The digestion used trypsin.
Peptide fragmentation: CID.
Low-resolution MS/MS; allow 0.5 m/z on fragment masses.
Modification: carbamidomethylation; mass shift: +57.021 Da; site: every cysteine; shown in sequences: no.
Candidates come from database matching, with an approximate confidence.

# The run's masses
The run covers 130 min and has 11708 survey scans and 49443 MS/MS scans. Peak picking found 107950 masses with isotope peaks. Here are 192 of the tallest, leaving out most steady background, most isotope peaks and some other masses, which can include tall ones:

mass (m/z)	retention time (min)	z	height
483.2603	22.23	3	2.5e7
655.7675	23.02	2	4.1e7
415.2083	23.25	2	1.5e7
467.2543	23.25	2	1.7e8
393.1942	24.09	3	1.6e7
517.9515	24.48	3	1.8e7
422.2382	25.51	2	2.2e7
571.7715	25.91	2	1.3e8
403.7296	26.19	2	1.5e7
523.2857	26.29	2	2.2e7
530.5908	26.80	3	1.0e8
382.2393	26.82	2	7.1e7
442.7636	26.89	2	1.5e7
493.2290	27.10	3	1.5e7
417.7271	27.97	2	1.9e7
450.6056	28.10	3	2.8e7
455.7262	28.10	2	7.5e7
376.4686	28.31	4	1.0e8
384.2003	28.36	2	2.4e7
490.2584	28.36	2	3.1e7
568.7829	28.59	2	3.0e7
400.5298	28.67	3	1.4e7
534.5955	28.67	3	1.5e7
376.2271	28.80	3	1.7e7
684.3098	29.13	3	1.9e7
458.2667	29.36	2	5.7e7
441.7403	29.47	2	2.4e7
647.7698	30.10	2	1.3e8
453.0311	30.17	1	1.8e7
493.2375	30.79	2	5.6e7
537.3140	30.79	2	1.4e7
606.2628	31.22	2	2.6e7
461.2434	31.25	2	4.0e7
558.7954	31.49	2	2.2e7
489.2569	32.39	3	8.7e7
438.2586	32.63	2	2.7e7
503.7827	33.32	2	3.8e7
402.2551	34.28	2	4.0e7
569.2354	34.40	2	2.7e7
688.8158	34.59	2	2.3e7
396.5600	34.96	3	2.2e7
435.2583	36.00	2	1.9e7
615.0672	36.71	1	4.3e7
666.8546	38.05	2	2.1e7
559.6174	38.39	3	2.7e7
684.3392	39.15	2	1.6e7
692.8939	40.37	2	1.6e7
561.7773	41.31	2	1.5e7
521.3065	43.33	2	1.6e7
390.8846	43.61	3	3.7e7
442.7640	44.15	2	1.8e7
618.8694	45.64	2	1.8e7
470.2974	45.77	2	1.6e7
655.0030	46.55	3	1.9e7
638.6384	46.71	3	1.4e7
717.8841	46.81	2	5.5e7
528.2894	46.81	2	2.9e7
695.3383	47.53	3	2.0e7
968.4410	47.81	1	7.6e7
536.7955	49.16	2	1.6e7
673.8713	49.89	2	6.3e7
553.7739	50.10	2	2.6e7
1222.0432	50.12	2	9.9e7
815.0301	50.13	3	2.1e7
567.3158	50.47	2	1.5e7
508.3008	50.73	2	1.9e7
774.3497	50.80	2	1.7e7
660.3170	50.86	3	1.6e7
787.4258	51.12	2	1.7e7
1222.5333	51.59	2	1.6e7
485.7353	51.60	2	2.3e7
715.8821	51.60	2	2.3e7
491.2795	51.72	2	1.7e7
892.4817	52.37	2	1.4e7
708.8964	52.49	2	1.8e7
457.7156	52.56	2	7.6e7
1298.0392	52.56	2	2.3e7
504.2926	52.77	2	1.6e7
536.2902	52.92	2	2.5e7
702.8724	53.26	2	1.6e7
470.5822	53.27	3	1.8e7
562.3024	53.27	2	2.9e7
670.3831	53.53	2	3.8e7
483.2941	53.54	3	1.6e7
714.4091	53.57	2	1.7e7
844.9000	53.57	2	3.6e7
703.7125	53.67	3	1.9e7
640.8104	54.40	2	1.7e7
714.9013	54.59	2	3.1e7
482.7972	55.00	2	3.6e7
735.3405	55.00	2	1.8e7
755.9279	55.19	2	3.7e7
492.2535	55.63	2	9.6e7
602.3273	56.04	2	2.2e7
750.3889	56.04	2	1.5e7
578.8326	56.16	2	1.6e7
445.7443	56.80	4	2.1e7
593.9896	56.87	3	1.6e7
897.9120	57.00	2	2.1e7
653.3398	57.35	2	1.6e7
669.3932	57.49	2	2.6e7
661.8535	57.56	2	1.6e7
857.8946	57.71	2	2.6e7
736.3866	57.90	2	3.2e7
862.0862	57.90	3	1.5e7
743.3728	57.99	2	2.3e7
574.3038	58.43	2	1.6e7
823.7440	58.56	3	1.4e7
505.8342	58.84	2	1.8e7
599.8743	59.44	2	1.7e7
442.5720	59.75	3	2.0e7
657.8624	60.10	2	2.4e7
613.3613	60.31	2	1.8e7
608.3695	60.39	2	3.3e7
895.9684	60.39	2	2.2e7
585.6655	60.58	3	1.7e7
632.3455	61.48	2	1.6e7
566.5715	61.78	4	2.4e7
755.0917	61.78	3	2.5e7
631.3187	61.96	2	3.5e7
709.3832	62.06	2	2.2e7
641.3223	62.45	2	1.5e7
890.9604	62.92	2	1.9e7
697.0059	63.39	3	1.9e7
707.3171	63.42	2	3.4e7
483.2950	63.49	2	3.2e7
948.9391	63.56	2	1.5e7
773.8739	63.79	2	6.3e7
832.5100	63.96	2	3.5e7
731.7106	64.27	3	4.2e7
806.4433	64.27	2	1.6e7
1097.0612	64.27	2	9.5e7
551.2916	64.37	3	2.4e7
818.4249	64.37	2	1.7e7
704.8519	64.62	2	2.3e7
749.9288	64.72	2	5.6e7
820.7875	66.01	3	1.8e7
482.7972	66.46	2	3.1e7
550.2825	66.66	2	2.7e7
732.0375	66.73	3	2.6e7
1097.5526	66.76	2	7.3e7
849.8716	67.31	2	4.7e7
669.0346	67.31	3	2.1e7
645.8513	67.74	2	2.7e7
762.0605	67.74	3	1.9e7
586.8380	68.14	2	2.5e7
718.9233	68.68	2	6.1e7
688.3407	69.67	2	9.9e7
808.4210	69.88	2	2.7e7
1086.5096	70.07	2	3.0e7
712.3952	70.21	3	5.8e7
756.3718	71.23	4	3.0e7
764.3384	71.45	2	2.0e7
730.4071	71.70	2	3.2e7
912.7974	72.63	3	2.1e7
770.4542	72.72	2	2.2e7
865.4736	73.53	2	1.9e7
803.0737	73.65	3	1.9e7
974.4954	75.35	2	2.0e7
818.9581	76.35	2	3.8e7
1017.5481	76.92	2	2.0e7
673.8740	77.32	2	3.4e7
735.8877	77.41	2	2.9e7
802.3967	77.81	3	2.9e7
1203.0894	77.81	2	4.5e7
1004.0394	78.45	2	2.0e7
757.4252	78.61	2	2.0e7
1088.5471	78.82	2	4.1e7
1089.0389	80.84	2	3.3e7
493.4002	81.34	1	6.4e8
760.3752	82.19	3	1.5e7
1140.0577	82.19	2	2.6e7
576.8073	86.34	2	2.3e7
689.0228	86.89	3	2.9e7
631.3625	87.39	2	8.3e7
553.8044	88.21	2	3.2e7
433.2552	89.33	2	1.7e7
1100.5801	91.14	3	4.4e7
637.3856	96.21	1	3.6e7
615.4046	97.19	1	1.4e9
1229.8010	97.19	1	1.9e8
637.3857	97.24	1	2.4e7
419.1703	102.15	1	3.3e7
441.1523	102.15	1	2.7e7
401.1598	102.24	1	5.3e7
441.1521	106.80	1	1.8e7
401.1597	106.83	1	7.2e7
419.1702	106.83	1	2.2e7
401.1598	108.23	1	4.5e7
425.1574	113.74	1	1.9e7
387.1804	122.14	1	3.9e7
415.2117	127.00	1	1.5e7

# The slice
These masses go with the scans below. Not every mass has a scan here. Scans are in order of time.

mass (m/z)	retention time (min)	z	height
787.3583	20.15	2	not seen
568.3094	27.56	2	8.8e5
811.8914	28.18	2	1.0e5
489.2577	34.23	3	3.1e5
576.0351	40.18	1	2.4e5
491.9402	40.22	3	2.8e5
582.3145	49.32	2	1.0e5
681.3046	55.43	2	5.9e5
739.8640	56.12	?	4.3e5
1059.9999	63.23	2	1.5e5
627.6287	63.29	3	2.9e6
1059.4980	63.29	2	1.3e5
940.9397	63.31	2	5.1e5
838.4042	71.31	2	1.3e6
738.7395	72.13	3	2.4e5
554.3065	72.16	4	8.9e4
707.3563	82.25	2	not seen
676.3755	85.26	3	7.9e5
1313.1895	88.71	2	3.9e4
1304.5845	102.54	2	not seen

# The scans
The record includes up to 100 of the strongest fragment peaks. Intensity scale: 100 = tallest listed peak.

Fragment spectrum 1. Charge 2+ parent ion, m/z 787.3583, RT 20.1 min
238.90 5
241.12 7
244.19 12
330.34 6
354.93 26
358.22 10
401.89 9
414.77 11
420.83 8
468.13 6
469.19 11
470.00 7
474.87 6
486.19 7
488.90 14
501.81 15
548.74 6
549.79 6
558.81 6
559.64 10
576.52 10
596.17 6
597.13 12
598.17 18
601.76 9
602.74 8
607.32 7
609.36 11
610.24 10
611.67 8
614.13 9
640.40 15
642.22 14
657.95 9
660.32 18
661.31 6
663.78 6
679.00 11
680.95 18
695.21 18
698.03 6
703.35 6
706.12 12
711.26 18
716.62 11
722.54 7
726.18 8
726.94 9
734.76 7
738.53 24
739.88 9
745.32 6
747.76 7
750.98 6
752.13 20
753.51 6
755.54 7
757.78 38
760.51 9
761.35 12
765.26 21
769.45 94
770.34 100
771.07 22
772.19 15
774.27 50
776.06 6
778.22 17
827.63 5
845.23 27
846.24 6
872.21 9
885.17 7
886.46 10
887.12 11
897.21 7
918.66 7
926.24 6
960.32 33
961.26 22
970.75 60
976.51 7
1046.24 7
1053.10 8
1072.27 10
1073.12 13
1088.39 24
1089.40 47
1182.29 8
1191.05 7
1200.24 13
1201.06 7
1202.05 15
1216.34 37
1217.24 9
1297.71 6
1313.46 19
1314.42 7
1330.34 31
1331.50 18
Marked peaks: y2 +PK = 244.19 | y6 = 660.32 | y7 +N = 774.27 | y8 +A = 845.23 | y9 +D = 960.32 | y10 +Q = 1088.39 | y11 +Q = 1216.34 | b4 = 358.22 | b5 +Q = 486.19 | b6 +Q = 614.13 | b11 = 1072.27 | b13 +EE = 1330.34 | y6-H2O = 642.22 | b3-H2O = 241.12 | b5-H2O = 468.13 | b5-NH3 = 469.19 | b6-H2O = 596.17 | b6-NH3 = 597.13 | b7-H2O = 711.26 | b9-NH3 = 897.21 | b13-NH3 = 1313.46 | precursor-H2O++ = 778.22 | y6 isotope = 661.31 | y8 isotope = 846.24 | y9 isotope = 961.26 | y11 isotope = 1217.24 | b13-NH3 isotope = 1314.42 | b13 isotope = 1331.50
What it could be:
- SGNVQQDANSAEEPK - very strong, 99%

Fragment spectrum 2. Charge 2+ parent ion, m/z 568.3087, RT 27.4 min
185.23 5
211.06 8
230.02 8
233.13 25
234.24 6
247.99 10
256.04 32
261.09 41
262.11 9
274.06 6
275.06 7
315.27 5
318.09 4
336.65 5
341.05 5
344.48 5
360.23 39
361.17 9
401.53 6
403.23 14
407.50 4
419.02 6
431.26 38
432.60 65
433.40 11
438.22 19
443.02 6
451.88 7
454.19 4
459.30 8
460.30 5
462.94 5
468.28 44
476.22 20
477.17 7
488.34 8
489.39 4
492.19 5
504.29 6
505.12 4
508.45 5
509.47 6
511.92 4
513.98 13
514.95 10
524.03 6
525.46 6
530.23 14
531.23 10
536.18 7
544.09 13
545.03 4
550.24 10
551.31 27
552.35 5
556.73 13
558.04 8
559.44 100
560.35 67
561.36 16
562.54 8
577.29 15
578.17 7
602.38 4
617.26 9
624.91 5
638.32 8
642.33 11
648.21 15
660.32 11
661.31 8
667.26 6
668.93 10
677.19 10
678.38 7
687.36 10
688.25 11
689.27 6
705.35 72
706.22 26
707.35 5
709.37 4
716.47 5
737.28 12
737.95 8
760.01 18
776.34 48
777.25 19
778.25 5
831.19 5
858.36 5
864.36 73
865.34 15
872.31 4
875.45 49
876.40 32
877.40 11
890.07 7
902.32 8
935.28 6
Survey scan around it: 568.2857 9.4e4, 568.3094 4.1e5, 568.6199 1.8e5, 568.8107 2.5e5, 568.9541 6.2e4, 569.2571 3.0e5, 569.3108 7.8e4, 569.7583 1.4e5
Marked peaks: y5 = 476.22 | y6 +T = 577.29 | y7 +A = 648.21 | y8 +G = 705.35 | y9 +A = 776.34 | y10 +V = 875.45 | y10++ = 438.22 | b2 +IF = 261.09 | b3 +V = 360.23 | b4 +A = 431.26 | b5 +G = 488.34 | b7 +AT = 660.32 | y8-H2O = 687.36 | b7-H2O = 642.33 | a2 = 233.13 | a4 = 403.23 | precursor-H2O++ = 559.44 | b3 isotope = 361.17 | y5 isotope = 477.17 | y6 isotope = 578.17 | y8 isotope = 706.22 | y9 isotope = 777.25 | y10 isotope = 876.40
What it could be:
- IFVAGATGNTGK - very strong, 99%

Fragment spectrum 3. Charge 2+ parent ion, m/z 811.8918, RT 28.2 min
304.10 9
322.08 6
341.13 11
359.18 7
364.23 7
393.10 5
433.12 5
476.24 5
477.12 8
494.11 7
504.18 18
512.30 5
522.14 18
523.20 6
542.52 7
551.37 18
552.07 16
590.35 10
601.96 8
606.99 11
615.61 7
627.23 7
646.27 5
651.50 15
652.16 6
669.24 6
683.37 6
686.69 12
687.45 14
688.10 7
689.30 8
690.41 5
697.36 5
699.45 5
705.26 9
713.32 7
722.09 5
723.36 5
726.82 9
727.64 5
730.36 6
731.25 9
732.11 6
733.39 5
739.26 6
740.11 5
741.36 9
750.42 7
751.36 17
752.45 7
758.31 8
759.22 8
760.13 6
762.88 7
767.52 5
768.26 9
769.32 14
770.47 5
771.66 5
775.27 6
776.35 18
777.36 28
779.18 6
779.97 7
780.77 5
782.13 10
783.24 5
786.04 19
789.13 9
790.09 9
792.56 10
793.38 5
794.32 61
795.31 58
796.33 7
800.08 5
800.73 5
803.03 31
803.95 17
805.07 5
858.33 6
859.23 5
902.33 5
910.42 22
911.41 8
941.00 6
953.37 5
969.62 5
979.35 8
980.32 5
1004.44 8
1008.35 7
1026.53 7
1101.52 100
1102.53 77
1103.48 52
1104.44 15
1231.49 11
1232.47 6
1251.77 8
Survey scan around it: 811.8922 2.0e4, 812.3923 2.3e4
Marked peaks: y5 = 590.35 | y6 +V = 689.30 | y9 +GEE = 1004.44 | y10 +P = 1101.52 | y10++ = 551.37 | y12++ +AE = 651.50 | b3 +YSA = 322.08 | b4 +A = 393.10 | b5 +E = 522.14 | b3-H2O = 304.10 | b5-H2O = 504.18 | a8 = 777.36 | precursor-H2O++ = 803.03 | b5 isotope = 523.20 | y10 isotope = 1102.53
What it could be:
- YSAAEPGEEVSMKPK - very strong, 99%

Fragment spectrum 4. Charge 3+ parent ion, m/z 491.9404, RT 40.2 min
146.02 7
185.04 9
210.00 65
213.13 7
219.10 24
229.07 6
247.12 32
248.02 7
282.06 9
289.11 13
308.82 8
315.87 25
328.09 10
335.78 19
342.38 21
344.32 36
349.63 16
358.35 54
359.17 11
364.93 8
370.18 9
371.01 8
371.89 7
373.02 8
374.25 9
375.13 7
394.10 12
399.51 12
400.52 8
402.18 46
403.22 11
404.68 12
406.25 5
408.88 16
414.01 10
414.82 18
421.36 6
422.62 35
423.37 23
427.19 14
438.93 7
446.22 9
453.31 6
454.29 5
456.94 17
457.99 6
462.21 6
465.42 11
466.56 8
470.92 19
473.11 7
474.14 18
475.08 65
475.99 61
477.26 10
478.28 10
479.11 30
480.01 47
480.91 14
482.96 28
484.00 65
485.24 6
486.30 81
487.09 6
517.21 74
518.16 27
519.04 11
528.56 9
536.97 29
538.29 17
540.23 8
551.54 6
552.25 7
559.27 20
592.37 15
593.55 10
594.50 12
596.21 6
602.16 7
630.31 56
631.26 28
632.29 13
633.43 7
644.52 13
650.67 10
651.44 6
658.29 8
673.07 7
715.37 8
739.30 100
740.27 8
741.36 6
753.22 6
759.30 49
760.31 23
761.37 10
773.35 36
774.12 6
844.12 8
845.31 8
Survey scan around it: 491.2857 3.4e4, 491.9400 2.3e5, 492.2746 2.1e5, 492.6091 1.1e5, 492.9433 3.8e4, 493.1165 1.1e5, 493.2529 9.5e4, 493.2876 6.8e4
Marked peaks: y2 +NR = 289.11 | y3 +L = 402.18 | y4 +D = 517.21 | y5 +L = 630.31 | y5++ = 315.87 | y6 +E = 759.30 | y8++ +PV = 478.28 | b5++ = 308.82 | b6 +V = 715.37 | b7++ +E = 422.62 | b8++ +L = 479.11 | b9++ +D = 536.97 | a2 = 229.07 | a3 = 344.32 | b6++ or b9+++ = 358.35 | precursor-H2O+++ = 486.30 | y3 isotope = 403.22 | y4 isotope = 518.16 | y5 isotope = 631.26 | y6 isotope = 760.31
What it could be:
- KKDFPVELDLNR - very strong, 99%

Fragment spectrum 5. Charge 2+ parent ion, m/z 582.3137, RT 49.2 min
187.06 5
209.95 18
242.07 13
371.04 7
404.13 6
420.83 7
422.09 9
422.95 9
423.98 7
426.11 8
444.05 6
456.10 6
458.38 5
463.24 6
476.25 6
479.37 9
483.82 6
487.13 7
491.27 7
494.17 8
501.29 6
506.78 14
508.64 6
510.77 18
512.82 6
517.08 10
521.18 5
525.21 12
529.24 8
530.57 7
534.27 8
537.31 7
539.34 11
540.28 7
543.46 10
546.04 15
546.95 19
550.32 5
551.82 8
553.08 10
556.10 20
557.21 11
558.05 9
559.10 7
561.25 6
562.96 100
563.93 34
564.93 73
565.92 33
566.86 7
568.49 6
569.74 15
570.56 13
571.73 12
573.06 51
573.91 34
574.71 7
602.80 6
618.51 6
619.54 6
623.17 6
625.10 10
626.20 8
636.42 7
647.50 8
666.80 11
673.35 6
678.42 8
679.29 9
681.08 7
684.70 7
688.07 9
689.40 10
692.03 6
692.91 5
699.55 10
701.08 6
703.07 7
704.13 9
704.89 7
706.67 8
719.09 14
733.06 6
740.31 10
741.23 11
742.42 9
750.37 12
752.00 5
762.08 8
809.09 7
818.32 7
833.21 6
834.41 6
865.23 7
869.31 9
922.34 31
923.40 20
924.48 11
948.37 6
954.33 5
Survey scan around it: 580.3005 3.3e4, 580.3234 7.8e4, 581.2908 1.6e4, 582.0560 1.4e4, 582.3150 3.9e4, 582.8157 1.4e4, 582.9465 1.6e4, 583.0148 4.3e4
Marked peaks: y4 = 494.17 | y5 +A = 564.93 | y6 +N = 679.29 | y8 +GW = 922.34 | b2 +LQ = 242.07 | b7 = 833.21 | y4-H2O = 476.25 | precursor-H2O++ = 573.06 | y5 isotope = 565.92 | y8 isotope = 923.40
What it could be:
- LQGWNAYLAK - strong, 95%

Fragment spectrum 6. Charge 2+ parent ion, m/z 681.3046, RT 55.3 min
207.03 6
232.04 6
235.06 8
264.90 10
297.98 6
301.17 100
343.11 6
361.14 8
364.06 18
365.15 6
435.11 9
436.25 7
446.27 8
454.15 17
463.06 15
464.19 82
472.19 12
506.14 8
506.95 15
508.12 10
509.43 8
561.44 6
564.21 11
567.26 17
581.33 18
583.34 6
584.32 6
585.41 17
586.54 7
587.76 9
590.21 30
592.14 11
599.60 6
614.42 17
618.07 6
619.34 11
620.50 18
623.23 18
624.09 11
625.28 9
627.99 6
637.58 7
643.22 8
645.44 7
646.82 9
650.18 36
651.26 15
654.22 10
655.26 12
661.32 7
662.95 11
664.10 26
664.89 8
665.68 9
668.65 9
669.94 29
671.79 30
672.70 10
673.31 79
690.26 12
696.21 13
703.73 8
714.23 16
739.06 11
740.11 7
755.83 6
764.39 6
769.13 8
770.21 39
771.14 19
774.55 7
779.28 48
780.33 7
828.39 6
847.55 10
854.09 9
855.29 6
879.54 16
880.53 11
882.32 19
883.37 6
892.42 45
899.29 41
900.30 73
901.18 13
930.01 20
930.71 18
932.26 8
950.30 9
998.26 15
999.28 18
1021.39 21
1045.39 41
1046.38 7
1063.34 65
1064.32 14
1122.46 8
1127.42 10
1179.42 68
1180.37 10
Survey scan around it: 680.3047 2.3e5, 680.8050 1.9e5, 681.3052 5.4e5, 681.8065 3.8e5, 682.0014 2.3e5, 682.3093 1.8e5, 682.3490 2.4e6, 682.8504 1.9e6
Marked peaks: y2 +GR = 232.04 | y3 +E = 361.14 | y5 +DF = 623.23 | y6 +F = 770.21 | y7 +E = 899.29 | y8 +V = 998.26 | y9 +E = 1127.42 | y10++ +A = 599.60 | b2 +YA = 235.06 | b3 +E = 364.06 | b4 +V = 463.06 | b5 +E = 592.14 | b7 +FD = 854.09 | y3-H2O = 343.11 | y7-NH3 = 882.32 | a2 = 207.03 | a4 = 435.11 | y9++ or a5 = 564.21 | b3 isotope = 365.15 | y6 isotope = 771.14 | b7 isotope = 855.29 | y7-NH3 isotope = 883.37
What it could be:
- YAEVEFDFEGR - strong, 90%

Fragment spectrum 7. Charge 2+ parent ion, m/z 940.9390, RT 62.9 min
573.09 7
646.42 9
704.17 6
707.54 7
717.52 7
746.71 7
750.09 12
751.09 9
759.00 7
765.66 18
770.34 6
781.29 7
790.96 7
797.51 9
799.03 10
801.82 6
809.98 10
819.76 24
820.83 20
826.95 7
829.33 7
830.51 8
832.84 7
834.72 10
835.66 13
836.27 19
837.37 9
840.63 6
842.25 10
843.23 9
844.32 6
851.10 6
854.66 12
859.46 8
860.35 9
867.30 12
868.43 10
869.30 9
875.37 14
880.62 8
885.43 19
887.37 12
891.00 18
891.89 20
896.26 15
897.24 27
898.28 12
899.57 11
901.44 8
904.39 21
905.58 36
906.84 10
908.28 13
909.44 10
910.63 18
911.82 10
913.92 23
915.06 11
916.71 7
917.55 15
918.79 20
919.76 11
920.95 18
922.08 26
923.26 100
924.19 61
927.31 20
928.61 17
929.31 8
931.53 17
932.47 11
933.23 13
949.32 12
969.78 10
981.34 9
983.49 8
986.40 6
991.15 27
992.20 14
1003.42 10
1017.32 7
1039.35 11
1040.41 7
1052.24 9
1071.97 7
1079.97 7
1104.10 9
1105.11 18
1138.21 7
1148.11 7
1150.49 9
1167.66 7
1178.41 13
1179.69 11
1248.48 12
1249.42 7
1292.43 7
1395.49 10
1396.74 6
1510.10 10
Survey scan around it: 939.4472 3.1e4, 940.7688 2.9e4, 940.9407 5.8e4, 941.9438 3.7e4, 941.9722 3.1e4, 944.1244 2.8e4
Marked peaks: y7 = 842.25 | y11 = 1248.48 | y12 +F = 1395.49 | b9 = 1039.35 | b9 isotope = 1040.41 | y11 isotope = 1249.42
What it could be:
- IEKDFGSFDNFASEFK - strong, 90%

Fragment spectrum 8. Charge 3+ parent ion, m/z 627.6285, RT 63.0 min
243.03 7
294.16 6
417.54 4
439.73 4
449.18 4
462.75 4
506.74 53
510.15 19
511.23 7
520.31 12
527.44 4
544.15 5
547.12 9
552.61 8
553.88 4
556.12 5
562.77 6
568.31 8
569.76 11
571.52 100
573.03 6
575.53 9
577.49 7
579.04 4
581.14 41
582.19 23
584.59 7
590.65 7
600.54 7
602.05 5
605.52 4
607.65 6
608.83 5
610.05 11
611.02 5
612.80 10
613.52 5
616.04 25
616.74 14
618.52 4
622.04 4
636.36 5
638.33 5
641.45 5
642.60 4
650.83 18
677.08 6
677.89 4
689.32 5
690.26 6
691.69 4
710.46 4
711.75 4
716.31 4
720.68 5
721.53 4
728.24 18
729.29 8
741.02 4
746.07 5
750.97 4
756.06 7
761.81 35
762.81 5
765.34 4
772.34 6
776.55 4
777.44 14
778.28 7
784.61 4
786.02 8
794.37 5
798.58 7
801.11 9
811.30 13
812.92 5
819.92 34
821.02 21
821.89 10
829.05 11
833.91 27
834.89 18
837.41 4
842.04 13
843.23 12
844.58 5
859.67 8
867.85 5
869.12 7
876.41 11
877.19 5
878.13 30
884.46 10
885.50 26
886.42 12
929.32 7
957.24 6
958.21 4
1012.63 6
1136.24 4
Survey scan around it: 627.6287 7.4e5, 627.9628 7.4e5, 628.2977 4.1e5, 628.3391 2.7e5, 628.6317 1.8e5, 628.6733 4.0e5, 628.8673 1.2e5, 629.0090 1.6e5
Marked peaks: y2 +FK = 294.16 | y4 +SE = 510.15 | y5 +A = 581.14 | y6 +F = 728.24 | y8 +DN = 957.24 | y14++ = 819.92 | y14+++ = 547.12 | y15++ +E = 884.46 | b2 +IE = 243.03 | b6 = 690.26 | b7 +S = 777.44 | b9++ +FD = 520.31 | b11++ +NF = 650.83 | y4 isotope = 511.23 | y6 isotope = 729.29 | b7 isotope = 778.28 | y8 isotope = 958.21
What it could be:
- IEKDFGSFDNFASEFK - very strong, 99%

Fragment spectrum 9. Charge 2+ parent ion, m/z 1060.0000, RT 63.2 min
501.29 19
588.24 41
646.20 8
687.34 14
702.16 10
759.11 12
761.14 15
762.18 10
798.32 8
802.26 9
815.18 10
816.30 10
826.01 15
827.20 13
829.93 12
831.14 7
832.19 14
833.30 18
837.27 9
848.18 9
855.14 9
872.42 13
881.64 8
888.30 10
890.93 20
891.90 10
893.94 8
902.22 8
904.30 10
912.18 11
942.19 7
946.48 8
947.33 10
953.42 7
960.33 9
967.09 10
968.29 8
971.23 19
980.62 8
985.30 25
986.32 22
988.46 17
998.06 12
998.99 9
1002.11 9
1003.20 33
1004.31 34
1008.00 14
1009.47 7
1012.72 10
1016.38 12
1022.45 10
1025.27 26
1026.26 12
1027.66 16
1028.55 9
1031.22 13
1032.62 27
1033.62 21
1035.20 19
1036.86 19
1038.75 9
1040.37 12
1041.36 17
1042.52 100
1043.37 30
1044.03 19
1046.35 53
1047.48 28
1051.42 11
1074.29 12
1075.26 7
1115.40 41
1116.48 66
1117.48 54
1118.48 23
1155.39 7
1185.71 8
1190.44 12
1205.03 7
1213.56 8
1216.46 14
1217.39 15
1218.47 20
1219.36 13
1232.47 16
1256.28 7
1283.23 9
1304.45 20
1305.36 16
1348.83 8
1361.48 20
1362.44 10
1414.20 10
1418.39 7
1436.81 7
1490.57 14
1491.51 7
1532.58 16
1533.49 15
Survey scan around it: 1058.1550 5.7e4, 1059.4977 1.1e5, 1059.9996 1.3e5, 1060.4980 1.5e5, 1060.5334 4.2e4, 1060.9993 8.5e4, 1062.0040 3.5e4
Marked peaks: y5 = 646.20 | y9 = 1115.40 | y10 +T = 1216.46 | y17++ = 1009.47 | b6 = 702.16 | b8 +LS = 902.22 | b9 +T = 1003.20 | b7-NH3 = 798.32
What it could be:
- TLQDEDLSTPWADEIEQK as its M+1 isotope - moderate, 75%
- TLQDEDLSTPWADEIEQ[Deamidated]K - very weak, 10%
The extra dalton could be deamidation or an isotope peak.

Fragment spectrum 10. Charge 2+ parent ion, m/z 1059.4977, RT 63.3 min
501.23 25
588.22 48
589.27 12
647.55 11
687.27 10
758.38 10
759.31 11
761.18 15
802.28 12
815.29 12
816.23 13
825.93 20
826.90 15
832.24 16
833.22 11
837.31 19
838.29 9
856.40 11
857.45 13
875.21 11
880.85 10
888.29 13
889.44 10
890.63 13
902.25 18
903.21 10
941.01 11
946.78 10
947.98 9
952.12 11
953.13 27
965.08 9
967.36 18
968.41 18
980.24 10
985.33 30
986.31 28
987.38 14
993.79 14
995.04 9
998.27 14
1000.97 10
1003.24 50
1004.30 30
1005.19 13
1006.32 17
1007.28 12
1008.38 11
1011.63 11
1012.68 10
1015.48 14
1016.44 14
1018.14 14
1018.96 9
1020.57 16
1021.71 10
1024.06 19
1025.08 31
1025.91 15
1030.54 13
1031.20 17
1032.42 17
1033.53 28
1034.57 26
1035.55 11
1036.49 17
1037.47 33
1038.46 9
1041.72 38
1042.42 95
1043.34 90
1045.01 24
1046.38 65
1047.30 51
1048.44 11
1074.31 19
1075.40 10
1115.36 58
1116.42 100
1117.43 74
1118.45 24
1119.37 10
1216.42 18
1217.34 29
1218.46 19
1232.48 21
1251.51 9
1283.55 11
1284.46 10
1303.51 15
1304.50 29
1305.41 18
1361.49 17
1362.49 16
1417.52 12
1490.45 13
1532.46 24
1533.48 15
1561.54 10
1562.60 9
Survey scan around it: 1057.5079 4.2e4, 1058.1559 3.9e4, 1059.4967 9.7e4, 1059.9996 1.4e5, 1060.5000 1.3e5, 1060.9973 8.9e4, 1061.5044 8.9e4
Marked peaks: y6 = 761.18 | y7 +A = 832.24 | y9 +PW = 1115.36 | y10 +T = 1216.42 | y11 +S = 1303.51 | b7 = 815.29 | b8 +S = 902.25 | b9 +T = 1003.24 | y7 isotope = 833.22 | b8 isotope = 903.21 | b9 isotope = 1004.30
What it could be:
- TLQDEDLSTPWADEIEQK - strong, 90%

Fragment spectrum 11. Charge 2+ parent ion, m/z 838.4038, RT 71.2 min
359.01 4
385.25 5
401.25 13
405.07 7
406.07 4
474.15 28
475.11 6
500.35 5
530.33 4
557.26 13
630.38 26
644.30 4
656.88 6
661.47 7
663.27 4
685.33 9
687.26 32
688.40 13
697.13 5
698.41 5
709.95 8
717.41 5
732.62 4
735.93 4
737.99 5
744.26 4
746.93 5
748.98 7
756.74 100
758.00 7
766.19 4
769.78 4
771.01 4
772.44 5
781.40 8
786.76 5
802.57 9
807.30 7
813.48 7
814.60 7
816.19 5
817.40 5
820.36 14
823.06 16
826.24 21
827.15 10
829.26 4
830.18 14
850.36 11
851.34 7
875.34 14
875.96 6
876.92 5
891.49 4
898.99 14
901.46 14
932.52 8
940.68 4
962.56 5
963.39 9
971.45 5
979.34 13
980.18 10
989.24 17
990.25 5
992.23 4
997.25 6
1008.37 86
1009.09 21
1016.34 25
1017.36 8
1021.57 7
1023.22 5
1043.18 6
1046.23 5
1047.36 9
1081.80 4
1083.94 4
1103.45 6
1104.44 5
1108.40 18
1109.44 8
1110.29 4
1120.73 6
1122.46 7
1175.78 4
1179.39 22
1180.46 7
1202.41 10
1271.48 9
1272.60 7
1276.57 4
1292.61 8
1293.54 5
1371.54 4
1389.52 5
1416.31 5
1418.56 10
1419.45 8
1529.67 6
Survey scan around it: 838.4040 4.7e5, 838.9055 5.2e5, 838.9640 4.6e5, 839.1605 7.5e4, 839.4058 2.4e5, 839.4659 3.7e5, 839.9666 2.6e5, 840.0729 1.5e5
Marked peaks: y4 = 474.15 | y6 +GV = 630.38 | y7 +G = 687.26 | y8 +Y = 850.36 | y9 +E = 979.34 | y10 +E = 1108.40 | y11 +Y = 1271.48 | y12 +F = 1418.56 | y12++ = 709.95 | b3 +AWF = 405.07 | b5 +YE = 697.13 | b6 +E = 826.24 | b7 +Y = 989.24 | b8 +G = 1046.23 | b9 +G = 1103.45 | b10 +V = 1202.41 | b13 +DVL = 1529.67 | y4 isotope = 475.11 | y7 isotope = 688.40 | b6 isotope = 827.15 | y8 isotope = 851.34 | y9 isotope = 980.18 | b7 isotope = 990.25 | y10 isotope = 1109.44 | y11 isotope = 1272.60 | y12 isotope = 1419.45
What it could be:
- AWFYEEYGGVDVLK - very strong, 99%

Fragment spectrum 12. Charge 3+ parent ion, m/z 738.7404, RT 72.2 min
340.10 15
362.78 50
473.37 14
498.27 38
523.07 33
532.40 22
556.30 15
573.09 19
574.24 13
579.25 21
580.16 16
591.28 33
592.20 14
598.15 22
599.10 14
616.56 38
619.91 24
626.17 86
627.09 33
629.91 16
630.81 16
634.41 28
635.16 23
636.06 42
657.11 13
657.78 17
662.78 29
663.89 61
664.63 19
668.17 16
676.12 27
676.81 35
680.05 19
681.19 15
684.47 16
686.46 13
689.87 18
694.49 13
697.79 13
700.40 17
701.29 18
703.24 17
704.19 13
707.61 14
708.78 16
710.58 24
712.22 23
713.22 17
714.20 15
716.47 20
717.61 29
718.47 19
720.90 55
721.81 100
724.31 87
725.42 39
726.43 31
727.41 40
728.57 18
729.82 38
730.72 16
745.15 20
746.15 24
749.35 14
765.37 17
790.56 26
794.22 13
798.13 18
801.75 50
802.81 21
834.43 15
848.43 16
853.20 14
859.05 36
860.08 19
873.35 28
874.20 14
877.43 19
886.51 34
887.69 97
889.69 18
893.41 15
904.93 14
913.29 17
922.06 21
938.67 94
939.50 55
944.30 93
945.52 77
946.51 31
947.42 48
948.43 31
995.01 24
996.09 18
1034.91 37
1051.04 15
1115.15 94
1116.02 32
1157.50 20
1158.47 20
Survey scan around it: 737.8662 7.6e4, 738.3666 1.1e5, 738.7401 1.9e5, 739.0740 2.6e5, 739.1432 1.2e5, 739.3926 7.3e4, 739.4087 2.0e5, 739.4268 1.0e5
Marked peaks: y5 = 598.15 | y6 +F = 745.15 | y7 +Q = 873.35 | y8 +A = 944.30 | y11++ +PLL = 634.41 | y15++ = 790.56 | y16++ +H = 859.05 | y17++ +G = 887.69 | b5 = 498.27 | b10 = 947.42 | b11++ +P = 523.07 | b12 +L = 1157.50 | b12++ = 579.25 | b13++ +L = 636.06 | b20++ = 1034.91 | y7 isotope = 874.20 | b10 isotope = 948.43
What it could be:
- DLVLGHGALAPLLAQFNEHAK - very strong, 99%

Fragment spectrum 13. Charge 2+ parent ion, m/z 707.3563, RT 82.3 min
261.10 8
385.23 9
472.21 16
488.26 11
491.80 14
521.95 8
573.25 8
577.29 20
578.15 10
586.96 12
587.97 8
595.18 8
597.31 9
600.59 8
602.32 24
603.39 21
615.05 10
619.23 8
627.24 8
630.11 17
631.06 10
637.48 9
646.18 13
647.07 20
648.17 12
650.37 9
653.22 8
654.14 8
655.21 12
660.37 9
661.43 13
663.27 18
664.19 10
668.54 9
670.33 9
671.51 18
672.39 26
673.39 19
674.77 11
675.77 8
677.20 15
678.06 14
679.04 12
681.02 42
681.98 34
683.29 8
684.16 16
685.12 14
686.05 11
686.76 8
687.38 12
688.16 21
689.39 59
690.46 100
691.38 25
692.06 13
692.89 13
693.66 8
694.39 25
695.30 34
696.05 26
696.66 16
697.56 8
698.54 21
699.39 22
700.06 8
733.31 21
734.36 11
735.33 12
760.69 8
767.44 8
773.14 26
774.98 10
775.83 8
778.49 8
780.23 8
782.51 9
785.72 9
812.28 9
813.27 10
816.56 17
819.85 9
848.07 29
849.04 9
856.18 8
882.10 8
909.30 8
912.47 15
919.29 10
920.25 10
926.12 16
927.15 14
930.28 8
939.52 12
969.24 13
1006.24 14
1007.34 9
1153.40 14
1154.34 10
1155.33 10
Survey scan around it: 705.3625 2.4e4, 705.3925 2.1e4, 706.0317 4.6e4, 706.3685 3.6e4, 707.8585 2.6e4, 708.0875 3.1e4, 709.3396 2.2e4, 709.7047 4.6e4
Marked peaks: y4 = 488.26 | y5 +N = 602.32 | y6 +M = 733.31 | y7 +W = 919.29 | y9 +FS = 1153.40 | b2 +IF = 261.10 | b5 +FSW = 681.02 | b6 +M = 812.28 | b5-H2O = 663.27 | b7-NH3 = 909.30 | precursor-H2O++ = 698.54 | b5-H2O isotope = 664.19 | y6 isotope = 734.36 | y9 isotope = 1154.34
What it could be:
- IFFSWMNPLMK - strong, 90%

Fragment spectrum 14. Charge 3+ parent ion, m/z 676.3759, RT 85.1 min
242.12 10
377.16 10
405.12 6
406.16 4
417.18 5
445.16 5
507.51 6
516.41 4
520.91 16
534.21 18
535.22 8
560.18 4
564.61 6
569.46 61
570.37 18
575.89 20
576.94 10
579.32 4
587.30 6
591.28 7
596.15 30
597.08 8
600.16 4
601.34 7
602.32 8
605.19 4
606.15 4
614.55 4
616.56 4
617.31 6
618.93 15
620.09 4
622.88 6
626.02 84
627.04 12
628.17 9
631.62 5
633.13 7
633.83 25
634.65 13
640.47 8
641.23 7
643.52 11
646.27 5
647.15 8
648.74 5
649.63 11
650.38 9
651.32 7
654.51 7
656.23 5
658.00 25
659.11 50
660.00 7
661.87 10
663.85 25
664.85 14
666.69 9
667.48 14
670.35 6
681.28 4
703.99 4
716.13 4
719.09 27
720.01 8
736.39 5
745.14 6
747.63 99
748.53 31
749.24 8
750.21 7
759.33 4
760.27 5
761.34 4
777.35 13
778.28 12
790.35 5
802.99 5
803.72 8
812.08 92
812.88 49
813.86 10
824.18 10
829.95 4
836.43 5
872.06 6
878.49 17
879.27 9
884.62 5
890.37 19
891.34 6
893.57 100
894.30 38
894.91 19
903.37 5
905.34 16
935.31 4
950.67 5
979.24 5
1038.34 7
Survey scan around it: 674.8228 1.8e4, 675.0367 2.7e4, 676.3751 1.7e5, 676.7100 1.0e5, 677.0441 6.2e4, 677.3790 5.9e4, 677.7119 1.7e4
Marked peaks: y6 = 643.52 | y7 +F = 790.35 | y9++ +HL = 520.91 | y10++ +P = 569.46 | y11++ +L = 626.02 | y12++ +W = 719.09 | y13++ +G = 747.63 | y14++ +E = 812.08 | y15++ +Y = 893.57 | y15+++ = 596.15 | y16+++ +L = 633.83 | b3 +AGL = 242.12 | b4 +Y = 405.12 | b5 +E = 534.21 | b6 +G = 591.28 | b7 +W = 777.35 | b8 +L = 890.37 | b5 isotope = 535.22 | b8 isotope = 891.34
What it could be:
- AGLYEGWLPHLFVGNLLK - very strong, 99%

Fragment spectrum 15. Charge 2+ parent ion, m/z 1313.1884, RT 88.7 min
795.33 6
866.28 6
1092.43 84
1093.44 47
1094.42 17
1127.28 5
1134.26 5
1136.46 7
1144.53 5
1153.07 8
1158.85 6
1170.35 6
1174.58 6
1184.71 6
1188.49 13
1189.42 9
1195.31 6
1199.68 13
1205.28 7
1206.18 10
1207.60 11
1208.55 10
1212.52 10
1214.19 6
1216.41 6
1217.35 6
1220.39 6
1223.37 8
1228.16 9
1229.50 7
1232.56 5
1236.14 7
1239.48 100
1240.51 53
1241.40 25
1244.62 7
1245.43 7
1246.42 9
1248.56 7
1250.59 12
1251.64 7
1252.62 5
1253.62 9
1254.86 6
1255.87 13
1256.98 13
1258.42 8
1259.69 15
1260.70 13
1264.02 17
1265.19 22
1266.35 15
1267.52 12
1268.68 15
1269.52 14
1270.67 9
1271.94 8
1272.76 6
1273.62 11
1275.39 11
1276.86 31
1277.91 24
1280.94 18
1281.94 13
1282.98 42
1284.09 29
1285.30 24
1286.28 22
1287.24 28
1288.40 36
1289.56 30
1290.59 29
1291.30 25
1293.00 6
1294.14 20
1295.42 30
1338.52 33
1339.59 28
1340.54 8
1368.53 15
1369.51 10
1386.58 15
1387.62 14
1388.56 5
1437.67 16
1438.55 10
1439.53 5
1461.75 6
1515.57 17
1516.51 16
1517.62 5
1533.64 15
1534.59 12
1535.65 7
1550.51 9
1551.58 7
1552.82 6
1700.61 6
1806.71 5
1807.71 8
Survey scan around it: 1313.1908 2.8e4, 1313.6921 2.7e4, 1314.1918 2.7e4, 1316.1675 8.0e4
Marked peaks: y7 = 795.33 | y8 +A = 866.28 | y10 +PE = 1092.43 | y11 +F = 1239.48 | y12 +V = 1338.52 | y13 +V = 1437.67 | y14 +L = 1550.51 | y17 +GAQ = 1806.71 | b12 = 1188.49 | b14 +VV = 1386.58 | b15 +F = 1533.64 | b12-H2O = 1170.35 | b14-H2O = 1368.53 | b15-H2O = 1515.57 | y10 isotope = 1093.44 | b12 isotope = 1189.42 | y11 isotope = 1240.51 | y12 isotope = 1339.59 | b14-H2O isotope = 1369.51 | b14 isotope = 1387.62 | y13 isotope = 1438.55 | b15-H2O isotope = 1516.51 | b15 isotope = 1534.59 | y14 isotope = 1551.58
What it could be:
- LIAEAASYGAQLVVFPEAFVGGYPR - strong, 90%

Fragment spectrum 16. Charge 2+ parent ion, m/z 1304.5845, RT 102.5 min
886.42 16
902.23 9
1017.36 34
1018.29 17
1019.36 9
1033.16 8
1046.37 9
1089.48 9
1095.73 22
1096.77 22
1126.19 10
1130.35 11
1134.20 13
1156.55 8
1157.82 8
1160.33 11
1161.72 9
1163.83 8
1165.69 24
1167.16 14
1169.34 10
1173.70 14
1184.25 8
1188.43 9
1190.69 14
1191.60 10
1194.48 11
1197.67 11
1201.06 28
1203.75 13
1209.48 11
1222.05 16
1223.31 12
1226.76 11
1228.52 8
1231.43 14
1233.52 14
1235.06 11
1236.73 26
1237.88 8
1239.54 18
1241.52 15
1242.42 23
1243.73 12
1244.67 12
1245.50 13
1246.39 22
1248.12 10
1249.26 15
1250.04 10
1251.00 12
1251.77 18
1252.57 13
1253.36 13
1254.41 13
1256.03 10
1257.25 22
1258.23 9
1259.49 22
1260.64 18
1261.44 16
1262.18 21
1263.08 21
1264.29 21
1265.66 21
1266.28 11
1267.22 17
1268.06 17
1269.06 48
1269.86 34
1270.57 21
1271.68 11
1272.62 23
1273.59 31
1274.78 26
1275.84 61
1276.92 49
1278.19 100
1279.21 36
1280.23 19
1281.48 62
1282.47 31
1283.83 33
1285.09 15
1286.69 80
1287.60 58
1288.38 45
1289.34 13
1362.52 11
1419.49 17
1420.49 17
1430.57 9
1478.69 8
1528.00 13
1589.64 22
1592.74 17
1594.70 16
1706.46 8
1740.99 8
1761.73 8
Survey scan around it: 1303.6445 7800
Marked peaks: y7 = 902.23 | y8 +D = 1017.36 | y9 +I = 1130.35 | y12 +MSA = 1419.49 | y14 +GI = 1589.64 | y16 +GD = 1761.73 | b14 = 1478.69 | b16 +ID = 1706.46 | y10-NH3 = 1184.25 | b8-H2O = 886.42 | y8 isotope = 1018.29 | y12 isotope = 1420.49
What it could be:
- EIVNEDFGDGIMSAIDFFCSVDK - strong, 90%

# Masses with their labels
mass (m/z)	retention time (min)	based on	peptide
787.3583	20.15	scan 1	SGNVQQDANSAEEPK
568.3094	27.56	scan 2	IFVAGATGNTGK
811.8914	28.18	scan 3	YSAAEPGEEVSMKPK
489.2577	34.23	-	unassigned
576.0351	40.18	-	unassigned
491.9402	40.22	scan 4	KKDFPVELDLNR
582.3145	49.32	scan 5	LQGWNAYLAK
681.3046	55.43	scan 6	YAEVEFDFEGR
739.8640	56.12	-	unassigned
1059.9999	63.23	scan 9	TLQDEDLSTPWADEIEQK as its M+1 isotope (uncertain)
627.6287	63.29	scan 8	IEKDFGSFDNFASEFK
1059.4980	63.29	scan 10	TLQDEDLSTPWADEIEQK
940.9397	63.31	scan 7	IEKDFGSFDNFASEFK
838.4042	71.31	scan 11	AWFYEEYGGVDVLK
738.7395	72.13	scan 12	DLVLGHGALAPLLAQFNEHAK
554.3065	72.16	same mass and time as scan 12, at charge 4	DLVLGHGALAPLLAQFNEHAK
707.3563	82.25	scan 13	IFFSWMNPLMK
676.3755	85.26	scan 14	AGLYEGWLPHLFVGNLLK
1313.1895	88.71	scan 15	LIAEAASYGAQLVVFPEAFVGGYPR
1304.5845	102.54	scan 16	EIVNEDFGDGIMSAIDFFCSVDK